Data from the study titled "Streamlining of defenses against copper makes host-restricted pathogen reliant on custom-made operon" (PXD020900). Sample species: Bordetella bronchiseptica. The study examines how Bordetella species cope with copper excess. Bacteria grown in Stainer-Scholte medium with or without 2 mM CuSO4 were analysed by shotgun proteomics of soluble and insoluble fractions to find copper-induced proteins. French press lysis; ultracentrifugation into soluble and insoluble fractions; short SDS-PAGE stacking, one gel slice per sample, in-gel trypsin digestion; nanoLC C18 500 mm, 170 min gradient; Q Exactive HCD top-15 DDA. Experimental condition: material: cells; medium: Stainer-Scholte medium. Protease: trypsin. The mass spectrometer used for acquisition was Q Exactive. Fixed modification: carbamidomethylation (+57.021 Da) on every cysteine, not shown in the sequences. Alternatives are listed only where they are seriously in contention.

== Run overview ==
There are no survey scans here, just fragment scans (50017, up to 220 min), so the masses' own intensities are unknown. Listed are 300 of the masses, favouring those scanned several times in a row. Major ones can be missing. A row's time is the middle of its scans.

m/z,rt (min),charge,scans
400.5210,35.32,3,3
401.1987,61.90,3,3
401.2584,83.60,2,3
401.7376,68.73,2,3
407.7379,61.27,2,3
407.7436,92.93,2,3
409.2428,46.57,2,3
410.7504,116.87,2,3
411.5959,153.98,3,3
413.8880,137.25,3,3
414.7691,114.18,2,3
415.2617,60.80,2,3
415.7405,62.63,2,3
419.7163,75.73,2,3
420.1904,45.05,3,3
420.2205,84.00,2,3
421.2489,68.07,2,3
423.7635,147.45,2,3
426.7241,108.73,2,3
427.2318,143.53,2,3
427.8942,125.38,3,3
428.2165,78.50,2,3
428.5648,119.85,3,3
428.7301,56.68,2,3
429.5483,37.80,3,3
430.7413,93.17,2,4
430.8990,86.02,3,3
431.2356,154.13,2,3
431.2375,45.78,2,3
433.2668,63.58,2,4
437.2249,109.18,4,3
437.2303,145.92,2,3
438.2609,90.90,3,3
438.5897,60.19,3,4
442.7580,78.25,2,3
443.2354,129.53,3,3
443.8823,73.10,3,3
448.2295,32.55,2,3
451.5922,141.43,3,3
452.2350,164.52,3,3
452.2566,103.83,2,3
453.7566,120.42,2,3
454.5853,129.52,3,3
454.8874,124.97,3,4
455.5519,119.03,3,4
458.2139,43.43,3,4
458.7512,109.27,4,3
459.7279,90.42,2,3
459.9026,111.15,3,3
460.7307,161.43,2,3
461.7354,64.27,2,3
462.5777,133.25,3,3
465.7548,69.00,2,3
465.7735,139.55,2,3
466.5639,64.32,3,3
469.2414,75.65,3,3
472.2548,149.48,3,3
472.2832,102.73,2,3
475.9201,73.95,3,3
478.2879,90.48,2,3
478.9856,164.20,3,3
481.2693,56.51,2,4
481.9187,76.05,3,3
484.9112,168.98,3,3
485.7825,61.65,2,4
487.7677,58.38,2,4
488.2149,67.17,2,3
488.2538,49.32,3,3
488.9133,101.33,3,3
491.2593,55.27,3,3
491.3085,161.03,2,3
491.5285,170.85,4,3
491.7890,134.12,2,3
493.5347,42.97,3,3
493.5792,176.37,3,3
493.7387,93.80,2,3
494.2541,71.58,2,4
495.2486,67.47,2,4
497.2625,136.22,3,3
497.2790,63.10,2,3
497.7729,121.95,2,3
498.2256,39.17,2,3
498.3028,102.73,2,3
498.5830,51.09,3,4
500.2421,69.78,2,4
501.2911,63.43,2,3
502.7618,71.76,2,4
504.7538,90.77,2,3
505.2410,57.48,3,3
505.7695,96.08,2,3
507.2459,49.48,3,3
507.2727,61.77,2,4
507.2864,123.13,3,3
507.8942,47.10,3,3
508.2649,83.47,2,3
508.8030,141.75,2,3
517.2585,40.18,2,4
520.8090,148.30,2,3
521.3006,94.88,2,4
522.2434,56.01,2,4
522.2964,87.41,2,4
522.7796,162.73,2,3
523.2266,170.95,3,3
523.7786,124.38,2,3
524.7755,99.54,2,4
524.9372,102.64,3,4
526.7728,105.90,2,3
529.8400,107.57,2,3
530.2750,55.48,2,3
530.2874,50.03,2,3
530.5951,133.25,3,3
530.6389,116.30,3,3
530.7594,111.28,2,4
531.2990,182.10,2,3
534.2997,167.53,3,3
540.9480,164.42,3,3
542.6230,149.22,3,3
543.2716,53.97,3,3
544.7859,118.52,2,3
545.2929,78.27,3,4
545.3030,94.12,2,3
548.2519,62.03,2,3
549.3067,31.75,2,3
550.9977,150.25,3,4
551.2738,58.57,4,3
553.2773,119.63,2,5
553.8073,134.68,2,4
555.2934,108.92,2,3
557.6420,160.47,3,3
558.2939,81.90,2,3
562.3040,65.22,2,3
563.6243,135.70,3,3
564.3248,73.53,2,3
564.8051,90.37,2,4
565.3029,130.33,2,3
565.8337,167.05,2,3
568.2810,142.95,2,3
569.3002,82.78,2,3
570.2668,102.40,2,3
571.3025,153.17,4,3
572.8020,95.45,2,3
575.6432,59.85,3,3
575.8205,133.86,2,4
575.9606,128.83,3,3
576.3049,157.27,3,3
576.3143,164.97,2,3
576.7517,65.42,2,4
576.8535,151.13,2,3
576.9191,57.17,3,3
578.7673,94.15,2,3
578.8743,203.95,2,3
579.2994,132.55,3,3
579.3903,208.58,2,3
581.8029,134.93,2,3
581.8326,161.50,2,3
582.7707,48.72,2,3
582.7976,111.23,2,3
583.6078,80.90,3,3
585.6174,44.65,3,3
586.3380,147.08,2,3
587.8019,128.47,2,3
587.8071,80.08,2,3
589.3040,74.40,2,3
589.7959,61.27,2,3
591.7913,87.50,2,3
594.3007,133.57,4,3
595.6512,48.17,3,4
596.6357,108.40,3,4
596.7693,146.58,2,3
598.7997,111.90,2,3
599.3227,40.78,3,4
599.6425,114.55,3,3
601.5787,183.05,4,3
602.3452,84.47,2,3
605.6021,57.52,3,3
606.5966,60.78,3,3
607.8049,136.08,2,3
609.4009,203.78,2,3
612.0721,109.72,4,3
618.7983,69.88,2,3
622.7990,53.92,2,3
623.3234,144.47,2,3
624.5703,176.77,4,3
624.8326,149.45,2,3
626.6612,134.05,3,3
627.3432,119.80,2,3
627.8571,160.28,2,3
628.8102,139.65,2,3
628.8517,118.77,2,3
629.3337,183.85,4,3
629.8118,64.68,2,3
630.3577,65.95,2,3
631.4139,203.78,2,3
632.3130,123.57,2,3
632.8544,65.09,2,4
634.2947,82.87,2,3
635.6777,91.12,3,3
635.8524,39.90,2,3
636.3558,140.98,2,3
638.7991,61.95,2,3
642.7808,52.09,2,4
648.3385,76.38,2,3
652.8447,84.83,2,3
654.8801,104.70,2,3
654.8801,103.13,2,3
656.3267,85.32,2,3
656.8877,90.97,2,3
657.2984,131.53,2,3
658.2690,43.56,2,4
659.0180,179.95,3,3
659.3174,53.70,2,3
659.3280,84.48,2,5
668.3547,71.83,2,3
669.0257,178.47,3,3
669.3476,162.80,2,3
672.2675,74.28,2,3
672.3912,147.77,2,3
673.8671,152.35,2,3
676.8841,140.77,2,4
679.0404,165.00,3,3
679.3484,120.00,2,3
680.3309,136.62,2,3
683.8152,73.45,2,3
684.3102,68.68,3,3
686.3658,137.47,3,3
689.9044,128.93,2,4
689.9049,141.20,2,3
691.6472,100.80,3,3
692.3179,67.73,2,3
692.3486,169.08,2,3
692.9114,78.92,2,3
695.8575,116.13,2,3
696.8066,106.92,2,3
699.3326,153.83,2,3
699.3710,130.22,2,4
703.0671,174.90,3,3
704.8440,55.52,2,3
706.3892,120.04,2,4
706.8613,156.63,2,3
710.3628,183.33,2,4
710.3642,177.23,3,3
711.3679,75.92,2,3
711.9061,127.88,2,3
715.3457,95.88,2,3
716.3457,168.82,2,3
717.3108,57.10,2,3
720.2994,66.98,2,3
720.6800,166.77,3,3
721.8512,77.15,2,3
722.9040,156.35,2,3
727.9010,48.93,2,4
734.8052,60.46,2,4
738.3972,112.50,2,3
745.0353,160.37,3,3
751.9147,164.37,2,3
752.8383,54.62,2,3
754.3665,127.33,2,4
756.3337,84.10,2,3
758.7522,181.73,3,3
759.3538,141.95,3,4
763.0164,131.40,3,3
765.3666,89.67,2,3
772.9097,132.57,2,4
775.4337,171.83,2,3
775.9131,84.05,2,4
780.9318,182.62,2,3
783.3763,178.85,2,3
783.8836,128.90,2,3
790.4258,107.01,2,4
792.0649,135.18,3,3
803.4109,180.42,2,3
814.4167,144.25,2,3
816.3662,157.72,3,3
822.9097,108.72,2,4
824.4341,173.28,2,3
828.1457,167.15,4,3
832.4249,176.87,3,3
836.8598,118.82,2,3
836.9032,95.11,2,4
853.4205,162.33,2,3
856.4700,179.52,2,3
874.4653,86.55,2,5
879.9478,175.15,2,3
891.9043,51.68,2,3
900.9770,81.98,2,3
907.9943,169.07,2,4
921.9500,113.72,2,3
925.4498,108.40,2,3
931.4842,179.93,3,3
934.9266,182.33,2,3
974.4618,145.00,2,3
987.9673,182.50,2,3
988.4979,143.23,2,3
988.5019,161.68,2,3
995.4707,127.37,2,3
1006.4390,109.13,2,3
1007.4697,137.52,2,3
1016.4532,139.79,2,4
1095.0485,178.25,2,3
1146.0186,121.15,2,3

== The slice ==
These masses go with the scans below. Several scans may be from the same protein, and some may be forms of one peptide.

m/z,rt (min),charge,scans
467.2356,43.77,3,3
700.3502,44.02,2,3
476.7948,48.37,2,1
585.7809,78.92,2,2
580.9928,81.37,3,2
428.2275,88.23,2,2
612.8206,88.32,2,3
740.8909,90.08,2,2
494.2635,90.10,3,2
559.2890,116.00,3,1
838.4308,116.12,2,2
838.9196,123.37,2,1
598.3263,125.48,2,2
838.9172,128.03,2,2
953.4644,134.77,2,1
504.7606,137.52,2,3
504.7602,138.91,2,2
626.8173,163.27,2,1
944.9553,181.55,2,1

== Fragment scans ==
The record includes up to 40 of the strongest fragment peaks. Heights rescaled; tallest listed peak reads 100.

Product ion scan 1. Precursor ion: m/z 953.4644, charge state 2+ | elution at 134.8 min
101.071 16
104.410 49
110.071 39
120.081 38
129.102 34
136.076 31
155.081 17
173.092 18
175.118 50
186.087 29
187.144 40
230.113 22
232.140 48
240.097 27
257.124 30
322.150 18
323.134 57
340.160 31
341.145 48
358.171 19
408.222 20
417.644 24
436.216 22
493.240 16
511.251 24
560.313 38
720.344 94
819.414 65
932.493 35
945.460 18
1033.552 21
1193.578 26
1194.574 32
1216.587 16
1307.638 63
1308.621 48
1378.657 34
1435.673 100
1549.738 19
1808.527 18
Likeliest peptide: QGATLGANCTIVCGATVGR (almost certain)
Protein: Transferase hexapeptide repeat protein (L490_5012, A0ABR4RFW7)
Fragment ions: 175.12 y1+ | 232.14 y2+ | 560.31 y6+ | 720.34 y7+ | 819.41 y8+ | 932.49 y9+ | 1033.55 y10+ | 1193.58 y11+ | 1378.66 y13+ | 1435.67 y14+ | 186.09 b2+ | 257.12 b3+ | 358.17 b4+ | 240.10 b3-NH3+ | 340.16 b4-H2O+ | 341.15 b4-NH3+ | 511.25 b6-NH3+ | 101.07 a1+ | 155.08 int(AT-H2O) | 173.09 int(AT) | 230.11 int(GAT) | 1194.57 y11+ isotope

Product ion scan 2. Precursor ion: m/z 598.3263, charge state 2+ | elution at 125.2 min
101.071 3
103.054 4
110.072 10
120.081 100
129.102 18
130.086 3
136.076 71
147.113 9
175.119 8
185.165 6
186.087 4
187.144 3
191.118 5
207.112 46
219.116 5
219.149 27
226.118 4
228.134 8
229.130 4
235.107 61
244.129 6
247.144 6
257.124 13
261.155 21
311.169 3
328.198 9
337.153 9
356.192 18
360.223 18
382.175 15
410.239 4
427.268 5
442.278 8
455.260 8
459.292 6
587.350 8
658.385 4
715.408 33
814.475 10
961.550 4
Likeliest peptide: YAFVGAGAVVNK (almost certain)
Protein: Transferase hexapeptide repeat protein (L490_5012, A0ABR4RFW7)
Fragment ions: 147.11 y1+ | 261.16 y2+ | 360.22 y3+ | 459.29 y4+ | 587.35 y6+ | 658.39 y7+ | 715.41 y8+ | 814.48 y9+ | 961.55 y10+ | 235.11 b2+ | 382.18 b3+ | 129.10 y1-H2O+ | 130.09 y1-NH3+ | 244.13 y2-NH3+ | 207.11 a2+ | 186.09 int(GAG) | 219.15 int(FV-CO) | 228.13 int(VGA) | 247.14 int(FV) | 257.12 int(GAGA) | 120.08 imm(F) | 136.08 imm(Y)

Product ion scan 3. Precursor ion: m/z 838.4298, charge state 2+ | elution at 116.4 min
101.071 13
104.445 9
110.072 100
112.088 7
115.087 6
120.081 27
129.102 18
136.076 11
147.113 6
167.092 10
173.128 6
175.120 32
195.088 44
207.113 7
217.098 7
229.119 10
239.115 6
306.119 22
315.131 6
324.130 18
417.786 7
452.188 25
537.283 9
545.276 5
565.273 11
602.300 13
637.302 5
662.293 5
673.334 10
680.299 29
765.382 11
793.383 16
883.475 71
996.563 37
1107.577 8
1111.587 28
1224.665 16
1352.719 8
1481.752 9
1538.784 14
Likeliest peptide: HGEQLDLPLAGNGQAR (almost certain)
Protein: Transferase hexapeptide repeat protein (L490_5012, A0ABR4RFW7)
Fragment ions: 175.12 y1+ | 545.28 y5+ | 602.30 y6+ | 673.33 y7+ | 883.48 y9+ | 996.56 y10+ | 1111.59 y11+ | 1224.67 y12+ | 1352.72 y13+ | 1481.75 y14+ | 1538.78 y15+ | 195.09 b2+ | 324.13 b3+ | 452.19 b4+ | 565.27 b5+ | 680.30 b6+ | 793.38 b7+ | 306.12 b3-H2O+ | 662.29 b6-H2O+ | 167.09 a2+ | 229.12 int(LD) | 315.13 int(GEQ) | 101.07 imm(Q) | 110.07 imm(H) | 112.09 imm(R-NH3)

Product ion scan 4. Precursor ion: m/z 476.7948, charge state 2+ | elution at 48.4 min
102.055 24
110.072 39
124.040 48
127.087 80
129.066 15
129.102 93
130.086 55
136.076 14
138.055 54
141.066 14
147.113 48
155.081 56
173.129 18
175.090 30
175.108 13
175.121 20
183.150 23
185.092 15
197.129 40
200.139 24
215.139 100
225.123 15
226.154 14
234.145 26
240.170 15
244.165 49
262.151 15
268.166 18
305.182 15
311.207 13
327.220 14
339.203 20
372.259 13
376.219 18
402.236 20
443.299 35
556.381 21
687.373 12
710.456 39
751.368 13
Likeliest peptide: EIGPIAKPK (almost certain)
Protein: Acetyl-coenzyme A synthetase (acsA, A0A0H3M171)
Fragment ions: 147.11 y1+ | 244.17 y2+ | 372.26 y3+ | 443.30 y4+ | 556.38 y5+ | 327.22 y6++ | 710.46 y7+ | 129.10 y1-H2O+ | 130.09 y1-NH3+ | 226.15 y2-H2O+ | 225.12 b2-H2O+ | 102.06 a1+ | 215.14 a2+ | 268.17 int(IGP) | 339.20 int(GPIA)

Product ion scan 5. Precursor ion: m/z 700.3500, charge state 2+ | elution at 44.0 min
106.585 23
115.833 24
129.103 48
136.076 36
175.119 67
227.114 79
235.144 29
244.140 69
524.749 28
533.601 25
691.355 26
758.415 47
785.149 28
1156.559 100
Likeliest peptide: SRPEGDEAQAIAR (highly likely)
Protein: Acetyl-coenzyme A synthetase (acsA, A0A0H3M171)
Fragment ions: 175.12 y1+ | 758.42 y7+ | 1156.56 y11+ | 244.14 b2+ | 227.11 b2-NH3+ | 691.36 precursor-H2O++

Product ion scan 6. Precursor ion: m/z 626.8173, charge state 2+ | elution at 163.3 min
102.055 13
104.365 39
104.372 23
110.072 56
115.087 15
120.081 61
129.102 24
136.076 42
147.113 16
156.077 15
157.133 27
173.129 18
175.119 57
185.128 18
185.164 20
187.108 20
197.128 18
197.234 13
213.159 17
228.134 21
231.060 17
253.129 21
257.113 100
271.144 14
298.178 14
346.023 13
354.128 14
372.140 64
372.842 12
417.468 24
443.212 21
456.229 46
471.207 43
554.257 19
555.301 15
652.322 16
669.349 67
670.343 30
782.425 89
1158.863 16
Likeliest peptide: (+27.99)-IDDVLNVSGHR (highly likely)
Protein: Acetyl-coenzyme A synthetase (acsA, A0A0H3M171)
Fragment ions: 175.12 y1+ | 456.23 y4+ | 555.30 y5+ | 669.35 y6+ | 782.43 y7+ | 257.11 b2+ | 372.14 b3+ | 471.21 b4+ | 652.32 y6-NH3+ | 354.13 b3-H2O+ | 443.21 a4+ | 185.16 int(VL-CO) | 187.11 int(VS) | 213.16 int(VL) | 228.13 int(LN) | 231.06 int(DD) | 110.07 imm(H)

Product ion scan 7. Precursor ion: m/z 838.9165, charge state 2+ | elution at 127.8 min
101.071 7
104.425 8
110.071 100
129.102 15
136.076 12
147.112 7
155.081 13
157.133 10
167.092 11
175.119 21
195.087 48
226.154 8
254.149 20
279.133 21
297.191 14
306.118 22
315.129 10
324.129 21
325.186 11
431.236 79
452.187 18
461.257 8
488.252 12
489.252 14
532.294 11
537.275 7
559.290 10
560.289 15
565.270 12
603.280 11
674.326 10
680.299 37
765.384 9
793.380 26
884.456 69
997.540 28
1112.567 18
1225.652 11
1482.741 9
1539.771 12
Against scan 3, the neutral mass is about 0.97 Da heavier. Recurring here: that scan's b2+, b3+, b4+, b5+, b6+, b7+ and y1+. Moved by the same mass: that scan's y6+ to 603.28, y9+ to 884.46, y10+ to 997.54, y11+ to 1112.57, y12+ to 1225.65.
Likeliest peptide: HGEQLDLPLAGN(+0.98)GQAR (almost certain)
Protein: Transferase hexapeptide repeat protein (L490_5012, A0ABR4RFW7)
Fragment ions: 175.12 y1+ | 431.24 y4+ | 603.28 y6+ | 674.33 y7+ | 884.46 y9+ | 997.54 y10+ | 1112.57 y11+ | 1225.65 y12+ | 1482.74 y14+ | 1539.77 y15+ | 195.09 b2+ | 324.13 b3+ | 452.19 b4+ | 565.27 b5+ | 680.30 b6+ | 793.38 b7+ | 306.12 b3-H2O+ | 167.09 a2+ | 537.28 a5+ | 765.38 a7+ | 315.13 int(GEQ) | 101.07 imm(Q) | 110.07 imm(H)

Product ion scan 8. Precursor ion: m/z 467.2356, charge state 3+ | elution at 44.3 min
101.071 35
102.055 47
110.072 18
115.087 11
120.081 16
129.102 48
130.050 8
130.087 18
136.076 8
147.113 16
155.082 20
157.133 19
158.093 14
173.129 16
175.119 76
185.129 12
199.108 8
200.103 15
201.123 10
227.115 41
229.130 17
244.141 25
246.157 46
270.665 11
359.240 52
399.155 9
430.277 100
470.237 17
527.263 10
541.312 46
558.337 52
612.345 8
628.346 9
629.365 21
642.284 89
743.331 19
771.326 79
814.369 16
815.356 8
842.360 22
Likeliest peptide: SRPEGDEAQAIAR (almost certain)
Protein: Acetyl-coenzyme A synthetase (acsA, A0A0H3M171)
Fragment ions: 175.12 y1+ | 246.16 y2+ | 359.24 y3+ | 430.28 y4+ | 558.34 y5+ | 244.14 b2+ | 470.24 b4+ | 527.26 b5+ | 642.28 b6+ | 771.33 b7+ | 842.36 b8+ | 158.09 y1-NH3+ | 229.13 y2-NH3+ | 541.31 y5-NH3+ | 612.35 y6-NH3+ | 227.12 b2-NH3+ | 743.33 a7+ | 814.37 a8+ | 157.13 int(AI-CO) | 185.13 int(AI) | 200.10 int(AQ) | 101.07 imm(Q) | 102.06 imm(E)

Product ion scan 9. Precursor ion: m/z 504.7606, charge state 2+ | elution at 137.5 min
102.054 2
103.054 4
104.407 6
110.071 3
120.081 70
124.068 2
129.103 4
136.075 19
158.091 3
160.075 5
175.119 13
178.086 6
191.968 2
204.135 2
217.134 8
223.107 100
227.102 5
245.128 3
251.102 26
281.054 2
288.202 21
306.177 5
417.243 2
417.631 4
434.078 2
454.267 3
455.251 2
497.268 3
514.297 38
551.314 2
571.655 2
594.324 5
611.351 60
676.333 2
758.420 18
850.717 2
Likeliest peptide: SYFPPELR (almost certain)
Protein: Acetyl-coenzyme A synthetase (acsA, A0A0H3M171)
Fragment ions: 175.12 y1+ | 288.20 y2+ | 417.24 y3+ | 514.30 y4+ | 611.35 y5+ | 306.18 y5++ | 758.42 y6+ | 251.10 b2+ | 158.09 y1-NH3+ | 497.27 y4-NH3+ | 594.32 y5-NH3+ | 223.11 a2+ | 217.13 int(FP-CO) | 227.10 int(PE) | 245.13 int(FP) | 102.05 imm(E) | 120.08 imm(F) | 136.08 imm(Y)

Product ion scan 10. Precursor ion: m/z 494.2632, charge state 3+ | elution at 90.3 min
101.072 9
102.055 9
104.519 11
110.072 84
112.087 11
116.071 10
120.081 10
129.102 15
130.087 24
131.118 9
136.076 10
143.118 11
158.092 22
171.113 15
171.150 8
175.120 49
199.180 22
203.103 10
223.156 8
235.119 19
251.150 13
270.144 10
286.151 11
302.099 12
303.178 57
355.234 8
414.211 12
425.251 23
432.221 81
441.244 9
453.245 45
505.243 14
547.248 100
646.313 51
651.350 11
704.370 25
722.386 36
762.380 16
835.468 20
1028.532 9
Likeliest peptide: TTIHPTAIVDEGAR (almost certain)
Protein: Transferase hexapeptide repeat protein (L490_5012, A0ABR4RFW7)
Fragment ions: 175.12 y1+ | 303.18 y3+ | 432.22 y4+ | 547.25 y5+ | 646.31 y6+ | 1028.53 y10+ | 203.10 b2+ | 453.25 b4+ | 651.35 b6+ | 722.39 b7+ | 835.47 b8+ | 158.09 y1-NH3+ | 286.15 y3-NH3+ | 414.21 y4-H2O+ | 704.37 b7-H2O+ | 425.25 a4+ | 223.16 int(IH-CO) | 235.12 int(HP) | 251.15 int(IH) | 270.14 int(PTA) | 302.10 int(DEG) | 102.06 imm(E) | 110.07 imm(H) | 112.09 imm(R-NH3)

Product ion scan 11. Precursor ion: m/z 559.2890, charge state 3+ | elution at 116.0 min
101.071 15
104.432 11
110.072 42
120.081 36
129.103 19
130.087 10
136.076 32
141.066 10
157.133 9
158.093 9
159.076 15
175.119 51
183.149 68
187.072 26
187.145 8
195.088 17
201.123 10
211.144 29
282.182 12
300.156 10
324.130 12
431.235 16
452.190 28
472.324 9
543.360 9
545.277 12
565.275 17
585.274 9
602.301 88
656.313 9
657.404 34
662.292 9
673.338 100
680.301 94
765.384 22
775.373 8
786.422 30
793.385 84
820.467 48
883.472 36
Same neutral mass as scan 3, at another charge and at about the same time. The peaks in common include scan 3's b5+, b6+, b7+, y1+, y5+, y6+, y7+ and y9+.
Likeliest peptide: HGEQLDLPLAGNGQAR (almost certain)
Protein: Transferase hexapeptide repeat protein (L490_5012, A0ABR4RFW7)
Fragment ions: 175.12 y1+ | 431.24 y4+ | 545.28 y5+ | 602.30 y6+ | 673.34 y7+ | 786.42 y8+ | 883.47 y9+ | 195.09 b2+ | 324.13 b3+ | 452.19 b4+ | 565.28 b5+ | 680.30 b6+ | 793.39 b7+ | 158.09 y1-NH3+ | 585.27 y6-NH3+ | 656.31 y7-NH3+ | 662.29 b6-H2O+ | 775.37 b7-H2O+ | 765.38 a7+ | 159.08 int(GE-CO) | 183.15 int(LP-CO) | 187.07 int(GE) | 211.14 int(LP) | 282.18 int(PLA) | 101.07 imm(Q) | 110.07 imm(H)

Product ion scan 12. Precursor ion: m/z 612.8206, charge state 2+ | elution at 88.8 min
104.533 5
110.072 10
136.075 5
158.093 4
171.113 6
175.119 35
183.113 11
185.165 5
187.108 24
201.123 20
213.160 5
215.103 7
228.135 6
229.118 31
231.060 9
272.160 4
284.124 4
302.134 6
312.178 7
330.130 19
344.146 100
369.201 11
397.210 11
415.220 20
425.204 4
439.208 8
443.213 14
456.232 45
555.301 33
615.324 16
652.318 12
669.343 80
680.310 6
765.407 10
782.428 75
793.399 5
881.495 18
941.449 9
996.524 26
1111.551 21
Compared with scan 6, the neutral mass is about 27.99 Da lighter. Recurring here: that scan's y1+, y4+, y5+, y6+ and y7+. Shifted by that mass: that scan's b2+ to 229.12, b3+ to 344.15, b4+ to 443.21.
Likeliest peptide: IDDVLNVSGHR (almost certain)
Protein: Acetyl-coenzyme A synthetase (acsA, A0A0H3M171)
Fragment ions: 175.12 y1+ | 312.18 y2+ | 369.20 y3+ | 456.23 y4+ | 555.30 y5+ | 669.34 y6+ | 782.43 y7+ | 881.50 y8+ | 996.52 y9+ | 1111.55 y10+ | 229.12 b2+ | 344.15 b3+ | 443.21 b4+ | 158.09 y1-NH3+ | 439.21 y4-NH3+ | 765.41 y7-NH3+ | 425.20 b4-H2O+ | 201.12 a2+ | 415.22 a4+ | 185.17 int(VL-CO) | 187.11 int(VS) | 213.16 int(VL) | 215.10 int(DV) | 228.14 int(LN) | 231.06 int(DD) | 330.13 int(DDV) | 110.07 imm(H)

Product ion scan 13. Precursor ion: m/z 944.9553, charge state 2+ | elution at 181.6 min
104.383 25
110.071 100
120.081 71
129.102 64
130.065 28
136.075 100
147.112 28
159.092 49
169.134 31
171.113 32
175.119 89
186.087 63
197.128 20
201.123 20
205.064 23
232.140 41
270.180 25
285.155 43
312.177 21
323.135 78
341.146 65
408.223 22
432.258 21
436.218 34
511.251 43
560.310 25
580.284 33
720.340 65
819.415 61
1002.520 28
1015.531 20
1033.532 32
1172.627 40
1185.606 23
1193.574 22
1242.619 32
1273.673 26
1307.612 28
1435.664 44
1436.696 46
Compared with scan 1, this peptide measures about 17.02 Da lighter. Shared peaks include scan 1's y1+, y2+, y6+, y7+, y8+, y10+, y11+ and y14+. Moved by the same mass: that scan's b4+ to 341.15.
Likeliest peptide: (-17.03)-QGATLGANCTIVCGATVGR (almost certain)
Protein: Transferase hexapeptide repeat protein (L490_5012, A0ABR4RFW7)
Fragment ions: 175.12 y1+ | 232.14 y2+ | 432.26 y4+ | 560.31 y6+ | 720.34 y7+ | 819.42 y8+ | 1033.53 y10+ | 1193.57 y11+ | 1307.61 y12+ | 1435.66 y14+ | 341.15 b4+ | 511.25 b6+ | 1015.53 y10-H2O+ | 323.14 b4-H2O+ | 436.22 b5-H2O+ | 171.11 int(LG) | 186.09 int(AN) | 201.12 int(TV)

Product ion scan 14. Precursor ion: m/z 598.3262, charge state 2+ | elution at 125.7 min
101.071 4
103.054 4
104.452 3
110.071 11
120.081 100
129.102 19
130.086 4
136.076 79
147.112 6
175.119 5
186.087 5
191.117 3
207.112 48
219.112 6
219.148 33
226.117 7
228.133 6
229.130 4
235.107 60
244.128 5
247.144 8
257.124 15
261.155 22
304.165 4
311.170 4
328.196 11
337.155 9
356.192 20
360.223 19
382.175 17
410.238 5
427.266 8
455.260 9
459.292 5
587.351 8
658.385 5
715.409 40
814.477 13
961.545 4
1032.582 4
Same precursor as scan 2. Shared peaks include that scan's y2+, y3+, y4+, y6+, y7+, y8+, y9+ and y10+.
Likeliest peptide: YAFVGAGAVVNK (almost certain)
Protein: Transferase hexapeptide repeat protein (L490_5012, A0ABR4RFW7)
Fragment ions: 147.11 y1+ | 261.16 y2+ | 360.22 y3+ | 459.29 y4+ | 587.35 y6+ | 658.39 y7+ | 715.41 y8+ | 814.48 y9+ | 961.55 y10+ | 1032.58 y11+ | 235.11 b2+ | 382.18 b3+ | 129.10 y1-H2O+ | 130.09 y1-NH3+ | 244.13 y2-NH3+ | 207.11 a2+ | 186.09 int(GAG) | 191.12 int(AF-CO) | 219.11 int(AF) | 219.15 int(FV-CO) | 228.13 int(VGA) | 247.14 int(FV) | 257.12 int(GAGA) | 304.17 int(FVG) | 120.08 imm(F) | 136.08 imm(Y)

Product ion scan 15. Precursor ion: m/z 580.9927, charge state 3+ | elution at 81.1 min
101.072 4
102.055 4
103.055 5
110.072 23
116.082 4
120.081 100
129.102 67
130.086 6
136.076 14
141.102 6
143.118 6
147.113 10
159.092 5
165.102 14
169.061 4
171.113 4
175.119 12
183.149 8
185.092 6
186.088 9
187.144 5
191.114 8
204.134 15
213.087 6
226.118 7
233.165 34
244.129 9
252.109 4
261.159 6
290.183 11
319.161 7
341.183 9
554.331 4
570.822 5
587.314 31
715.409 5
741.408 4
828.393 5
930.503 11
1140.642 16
Likeliest peptide: unidentified

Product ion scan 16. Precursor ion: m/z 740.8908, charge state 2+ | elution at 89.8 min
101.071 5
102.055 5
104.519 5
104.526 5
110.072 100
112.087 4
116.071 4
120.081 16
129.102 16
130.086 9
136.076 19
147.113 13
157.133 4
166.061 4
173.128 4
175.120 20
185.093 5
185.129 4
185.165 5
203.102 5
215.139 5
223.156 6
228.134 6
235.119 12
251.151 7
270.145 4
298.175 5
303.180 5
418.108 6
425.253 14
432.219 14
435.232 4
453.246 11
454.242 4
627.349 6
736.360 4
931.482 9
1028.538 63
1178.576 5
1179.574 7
Same neutral mass as scan 10, at another charge. Shared peaks include that scan's b2+, b4+, y1+, y3+, y4+ and y10+.
Likeliest peptide: TTIHPTAIVDEGAR (highly likely)
Protein: Transferase hexapeptide repeat protein (L490_5012, A0ABR4RFW7)
Fragment ions: 175.12 y1+ | 303.18 y3+ | 432.22 y4+ | 931.48 y9+ | 1028.54 y10+ | 203.10 b2+ | 453.25 b4+ | 185.09 b2-H2O+ | 298.18 b3-H2O+ | 435.23 b4-H2O+ | 425.25 a4+ | 157.13 int(AI-CO) | 185.13 int(AI) | 215.14 int(TI) | 223.16 int(IH-CO) | 235.12 int(HP) | 251.15 int(IH) | 270.15 int(PTA) | 102.06 imm(E) | 110.07 imm(H) | 112.09 imm(R-NH3)

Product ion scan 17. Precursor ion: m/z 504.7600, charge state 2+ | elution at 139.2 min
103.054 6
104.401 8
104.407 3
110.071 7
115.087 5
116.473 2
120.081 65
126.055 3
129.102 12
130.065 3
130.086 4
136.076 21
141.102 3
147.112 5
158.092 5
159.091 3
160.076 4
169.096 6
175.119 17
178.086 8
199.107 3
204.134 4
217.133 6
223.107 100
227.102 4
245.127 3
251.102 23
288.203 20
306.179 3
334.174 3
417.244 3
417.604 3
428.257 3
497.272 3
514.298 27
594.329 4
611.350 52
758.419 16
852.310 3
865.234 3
Same precursor as scan 9, but 2 min later. Shared peaks include that scan's b2+, y1+, y2+, y3+, y4+, y5+, y5++ and y6+.
Likeliest peptide: SYFPPELR (almost certain)
Protein: Acetyl-coenzyme A synthetase (acsA, A0A0H3M171)
Fragment ions: 175.12 y1+ | 288.20 y2+ | 417.24 y3+ | 514.30 y4+ | 611.35 y5+ | 306.18 y5++ | 758.42 y6+ | 251.10 b2+ | 158.09 y1-NH3+ | 497.27 y4-NH3+ | 594.33 y5-NH3+ | 223.11 a2+ | 199.11 int(PE-CO) | 217.13 int(FP-CO) | 227.10 int(PE) | 245.13 int(FP) | 120.08 imm(F) | 136.08 imm(Y)

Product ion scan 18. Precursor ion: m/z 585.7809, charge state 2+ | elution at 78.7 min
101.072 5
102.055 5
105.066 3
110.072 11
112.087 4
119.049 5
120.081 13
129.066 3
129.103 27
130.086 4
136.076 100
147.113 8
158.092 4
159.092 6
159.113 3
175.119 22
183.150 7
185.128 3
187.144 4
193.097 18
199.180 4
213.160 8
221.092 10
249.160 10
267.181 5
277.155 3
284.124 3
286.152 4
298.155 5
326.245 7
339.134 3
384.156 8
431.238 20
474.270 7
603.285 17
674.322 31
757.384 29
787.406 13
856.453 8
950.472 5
Likeliest peptide: GYYLAGDGAQR (almost certain)
Protein: Acetyl-coenzyme A synthetase (acsA, A0A0H3M171)
Fragment ions: 175.12 y1+ | 431.24 y4+ | 603.29 y6+ | 674.32 y7+ | 787.41 y8+ | 950.47 y9+ | 221.09 b2+ | 384.16 b3+ | 158.09 y1-NH3+ | 286.15 y2-NH3+ | 193.10 a2+ | 129.07 int(AG) | 185.13 int(LA) | 249.16 int(YL-CO) | 277.16 int(YL) | 101.07 imm(Q) | 112.09 imm(R-NH3) | 136.08 imm(Y)

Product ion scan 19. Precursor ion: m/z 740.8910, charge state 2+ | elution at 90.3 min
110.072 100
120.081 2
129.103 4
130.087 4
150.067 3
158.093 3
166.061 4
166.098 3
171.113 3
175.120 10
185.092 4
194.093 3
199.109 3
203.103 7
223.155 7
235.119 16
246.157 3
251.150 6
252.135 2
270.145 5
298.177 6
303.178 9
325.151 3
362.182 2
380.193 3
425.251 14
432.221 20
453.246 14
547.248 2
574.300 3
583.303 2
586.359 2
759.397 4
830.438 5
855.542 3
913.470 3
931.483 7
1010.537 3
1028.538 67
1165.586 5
Same neutral mass as scan 10, in a different charge state and at about the same time. The peaks in common include scan 10's b2+, b4+, y1+, y3+, y4+, y5+ and y10+.
Likeliest peptide: TTIHPTAIVDEGAR (almost certain)
Protein: Transferase hexapeptide repeat protein (L490_5012, A0ABR4RFW7)
Fragment ions: 175.12 y1+ | 246.16 y2+ | 303.18 y3+ | 432.22 y4+ | 547.25 y5+ | 759.40 y7+ | 830.44 y8+ | 931.48 y9+ | 1028.54 y10+ | 583.30 y11++ | 203.10 b2+ | 453.25 b4+ | 158.09 y1-NH3+ | 913.47 y9-H2O+ | 1010.54 y10-H2O+ | 574.30 y11-H2O++ | 185.09 b2-H2O+ | 298.18 b3-H2O+ | 425.25 a4+ | 171.11 int(PT-CO) | 199.11 int(PT) | 223.16 int(IH-CO) | 235.12 int(HP) | 251.15 int(IH) | 252.14 int(PTA-H2O) | 270.15 int(PTA) | 110.07 imm(H)

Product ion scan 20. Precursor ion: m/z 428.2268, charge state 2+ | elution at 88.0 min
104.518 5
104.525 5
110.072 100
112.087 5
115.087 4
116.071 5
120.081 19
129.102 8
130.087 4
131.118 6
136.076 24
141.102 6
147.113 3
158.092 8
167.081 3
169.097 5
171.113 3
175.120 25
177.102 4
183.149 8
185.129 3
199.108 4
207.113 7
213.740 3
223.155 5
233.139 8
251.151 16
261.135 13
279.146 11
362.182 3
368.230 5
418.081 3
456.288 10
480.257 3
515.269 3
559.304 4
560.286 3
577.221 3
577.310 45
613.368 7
Likeliest peptide: unidentified

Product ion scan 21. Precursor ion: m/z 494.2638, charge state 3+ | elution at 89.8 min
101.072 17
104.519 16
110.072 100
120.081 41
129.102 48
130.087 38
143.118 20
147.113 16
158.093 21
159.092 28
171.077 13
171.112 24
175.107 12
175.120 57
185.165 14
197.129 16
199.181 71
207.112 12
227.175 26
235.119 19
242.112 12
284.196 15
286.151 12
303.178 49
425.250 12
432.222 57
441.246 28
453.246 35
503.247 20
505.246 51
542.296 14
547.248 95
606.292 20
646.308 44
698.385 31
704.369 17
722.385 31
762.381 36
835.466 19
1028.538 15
The same precursor as scan 10. Shared peaks include scan 10's b7+, b8+, y1+, y3+, y4+, y5+, y6+ and y10+.
Likeliest peptide: TTIHPTAIVDEGAR (almost certain)
Protein: Transferase hexapeptide repeat protein (L490_5012, A0ABR4RFW7)
Fragment ions: 175.12 y1+ | 303.18 y3+ | 432.22 y4+ | 547.25 y5+ | 646.31 y6+ | 1028.54 y10+ | 453.25 b4+ | 722.39 b7+ | 835.47 b8+ | 158.09 y1-NH3+ | 286.15 y3-NH3+ | 704.37 b7-H2O+ | 175.11 a2+ | 425.25 a4+ | 235.12 int(HP) | 284.20 int(AIV) | 110.07 imm(H)

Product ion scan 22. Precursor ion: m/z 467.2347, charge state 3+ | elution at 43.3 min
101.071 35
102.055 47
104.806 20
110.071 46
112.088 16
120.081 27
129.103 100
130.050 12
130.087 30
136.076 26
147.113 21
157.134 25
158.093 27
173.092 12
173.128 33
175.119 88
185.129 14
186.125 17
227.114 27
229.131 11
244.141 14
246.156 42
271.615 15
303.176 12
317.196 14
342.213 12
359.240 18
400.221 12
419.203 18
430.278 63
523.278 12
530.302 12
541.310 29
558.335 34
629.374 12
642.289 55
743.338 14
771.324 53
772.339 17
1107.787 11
Same precursor as scan 8. The peaks in common include scan 8's b2+, b6+, b7+, y1+, y2+, y3+, y4+ and y5+.
Likeliest peptide: SRPEGDEAQAIAR (almost certain)
Protein: Acetyl-coenzyme A synthetase (acsA, A0A0H3M171)
Fragment ions: 175.12 y1+ | 246.16 y2+ | 359.24 y3+ | 430.28 y4+ | 558.34 y5+ | 629.37 y6+ | 244.14 b2+ | 642.29 b6+ | 771.32 b7+ | 158.09 y1-NH3+ | 229.13 y2-NH3+ | 342.21 y3-NH3+ | 541.31 y5-NH3+ | 227.11 b2-NH3+ | 743.34 a7+ | 157.13 int(AI-CO) | 185.13 int(AI) | 101.07 imm(Q) | 102.06 imm(E) | 112.09 imm(R-NH3)

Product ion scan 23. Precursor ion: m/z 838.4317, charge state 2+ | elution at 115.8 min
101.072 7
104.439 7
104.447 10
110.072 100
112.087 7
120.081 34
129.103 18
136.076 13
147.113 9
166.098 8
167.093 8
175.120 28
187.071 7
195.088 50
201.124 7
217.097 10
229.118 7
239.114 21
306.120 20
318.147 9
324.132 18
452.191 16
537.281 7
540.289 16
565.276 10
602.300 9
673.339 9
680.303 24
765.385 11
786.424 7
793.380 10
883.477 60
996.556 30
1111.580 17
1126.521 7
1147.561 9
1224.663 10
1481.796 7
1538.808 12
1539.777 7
The same neutral mass as scan 11, at another charge and at about the same time. The peaks in common include scan 11's b5+, b6+, b7+, y1+, y6+, y7+, y8+ and y9+.
Likeliest peptide: HGEQLDLPLAGNGQAR (almost certain)
Protein: Transferase hexapeptide repeat protein (L490_5012, A0ABR4RFW7)
Fragment ions: 175.12 y1+ | 602.30 y6+ | 673.34 y7+ | 786.42 y8+ | 883.48 y9+ | 996.56 y10+ | 1111.58 y11+ | 1224.66 y12+ | 1481.80 y14+ | 1538.81 y15+ | 195.09 b2+ | 324.13 b3+ | 452.19 b4+ | 565.28 b5+ | 680.30 b6+ | 793.38 b7+ | 306.12 b3-H2O+ | 167.09 a2+ | 537.28 a5+ | 187.07 int(GE) | 201.12 int(LD-CO) | 229.12 int(LD) | 101.07 imm(Q) | 110.07 imm(H) | 112.09 imm(R-NH3)

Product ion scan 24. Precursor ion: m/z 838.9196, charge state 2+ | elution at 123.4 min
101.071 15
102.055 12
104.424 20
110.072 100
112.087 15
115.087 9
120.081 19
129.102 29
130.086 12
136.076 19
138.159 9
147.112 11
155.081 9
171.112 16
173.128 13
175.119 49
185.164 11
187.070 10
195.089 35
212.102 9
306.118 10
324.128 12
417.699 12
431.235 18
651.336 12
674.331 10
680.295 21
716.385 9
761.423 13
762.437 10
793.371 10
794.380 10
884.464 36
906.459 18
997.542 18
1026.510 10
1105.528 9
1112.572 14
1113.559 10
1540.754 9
The same precursor as scan 7, but 4 min earlier. Shared peaks include that scan's b6+, b7+, y1+, y4+, y7+, y9+, y10+ and y11+.
Likeliest peptide: HGEQLDLPLAGN(+0.98)GQAR (highly likely)
Protein: Transferase hexapeptide repeat protein (L490_5012, A0ABR4RFW7)
Fragment ions: 175.12 y1+ | 431.24 y4+ | 674.33 y7+ | 884.46 y9+ | 997.54 y10+ | 1112.57 y11+ | 195.09 b2+ | 324.13 b3+ | 680.30 b6+ | 793.37 b7+ | 306.12 b3-H2O+ | 1113.56 b11-H2O+ | 187.07 int(GE) | 101.07 imm(Q) | 102.06 imm(E) | 110.07 imm(H) | 112.09 imm(R-NH3)

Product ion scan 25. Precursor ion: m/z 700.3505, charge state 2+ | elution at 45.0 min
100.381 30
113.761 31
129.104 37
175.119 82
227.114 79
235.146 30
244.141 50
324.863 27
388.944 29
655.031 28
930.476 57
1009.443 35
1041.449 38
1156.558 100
The same precursor as scan 5. Recurring here: that scan's b2+, y1+ and y11+.
Likeliest peptide: SRPEGDEAQAIAR (highly likely)
Protein: Acetyl-coenzyme A synthetase (acsA, A0A0H3M171)
Fragment ions: 175.12 y1+ | 1156.56 y11+ | 244.14 b2+ | 1041.45 b10+ | 227.11 b2-NH3+

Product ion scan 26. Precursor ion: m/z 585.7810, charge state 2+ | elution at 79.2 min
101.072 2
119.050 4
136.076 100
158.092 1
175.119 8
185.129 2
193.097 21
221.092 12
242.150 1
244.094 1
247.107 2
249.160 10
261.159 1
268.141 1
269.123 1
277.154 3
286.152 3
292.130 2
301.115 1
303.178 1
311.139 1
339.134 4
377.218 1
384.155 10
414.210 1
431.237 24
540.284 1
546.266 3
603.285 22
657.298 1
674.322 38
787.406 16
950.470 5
Same precursor as scan 18. Shared peaks include that scan's b2+, b3+, y1+, y4+, y6+, y7+, y8+ and y9+.
Likeliest peptide: GYYLAGDGAQR (almost certain)
Protein: Acetyl-coenzyme A synthetase (acsA, A0A0H3M171)
Fragment ions: 175.12 y1+ | 303.18 y2+ | 431.24 y4+ | 546.27 y5+ | 603.29 y6+ | 674.32 y7+ | 787.41 y8+ | 950.47 y9+ | 221.09 b2+ | 384.16 b3+ | 158.09 y1-NH3+ | 286.15 y2-NH3+ | 414.21 y4-NH3+ | 657.30 y7-NH3+ | 193.10 a2+ | 185.13 int(LA) | 242.15 int(LAG) | 244.09 int(AGD) | 249.16 int(YL-CO) | 277.15 int(YL) | 301.12 int(AGDG) | 101.07 imm(Q) | 136.08 imm(Y)

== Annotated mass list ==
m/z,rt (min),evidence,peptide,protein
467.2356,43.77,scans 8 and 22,SRPEGDEAQAIAR,acsA
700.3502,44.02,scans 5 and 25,SRPEGDEAQAIAR,acsA
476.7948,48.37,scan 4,EIGPIAKPK,acsA
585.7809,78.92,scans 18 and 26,GYYLAGDGAQR,acsA
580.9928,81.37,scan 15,no label,-
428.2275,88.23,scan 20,no label,-
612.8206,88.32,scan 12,IDDVLNVSGHR,acsA
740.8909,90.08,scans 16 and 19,TTIHPTAIVDEGAR,Transferase hexapeptide repeat protein (A0ABR4RFW7)
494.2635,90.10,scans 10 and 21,TTIHPTAIVDEGAR,Transferase hexapeptide repeat protein (A0ABR4RFW7)
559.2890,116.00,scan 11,HGEQLDLPLAGNGQAR,Transferase hexapeptide repeat protein (A0ABR4RFW7)
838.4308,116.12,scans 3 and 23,HGEQLDLPLAGNGQAR,Transferase hexapeptide repeat protein (A0ABR4RFW7)
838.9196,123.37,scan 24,HGEQLDLPLAGN(+0.98)GQAR,Transferase hexapeptide repeat protein (A0ABR4RFW7)
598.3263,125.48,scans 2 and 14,YAFVGAGAVVNK,Transferase hexapeptide repeat protein (A0ABR4RFW7)
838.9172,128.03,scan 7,HGEQLDLPLAGN(+0.98)GQAR,Transferase hexapeptide repeat protein (A0ABR4RFW7)
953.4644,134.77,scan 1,QGATLGANCTIVCGATVGR,Transferase hexapeptide repeat protein (A0ABR4RFW7)
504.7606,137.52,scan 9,SYFPPELR,acsA
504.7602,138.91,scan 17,SYFPPELR,acsA
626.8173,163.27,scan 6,(+27.99)-IDDVLNVSGHR,acsA
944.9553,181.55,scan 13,(-17.03)-QGATLGANCTIVCGATVGR,Transferase hexapeptide repeat protein (A0ABR4RFW7)

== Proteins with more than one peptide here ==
- Scans 1, 2, 3, 7, 10, 11, 13, 14, 16, 19, 21, 23 and 24: 4 peptides of Transferase hexapeptide repeat protein (L490_5012, A0ABR4RFW7). These scans cover residues 2-15, 105-135 and 157-172 of its 191 residues.
- Scans 4, 5, 6, 8, 9, 12, 17, 18, 22, 25 and 26: 5 peptides of Acetyl-coenzyme A synthetase (acsA, A0A0H3M171). These scans cover residues 520-538, 550-560, 602-614 and 623-631 of its 681 residues.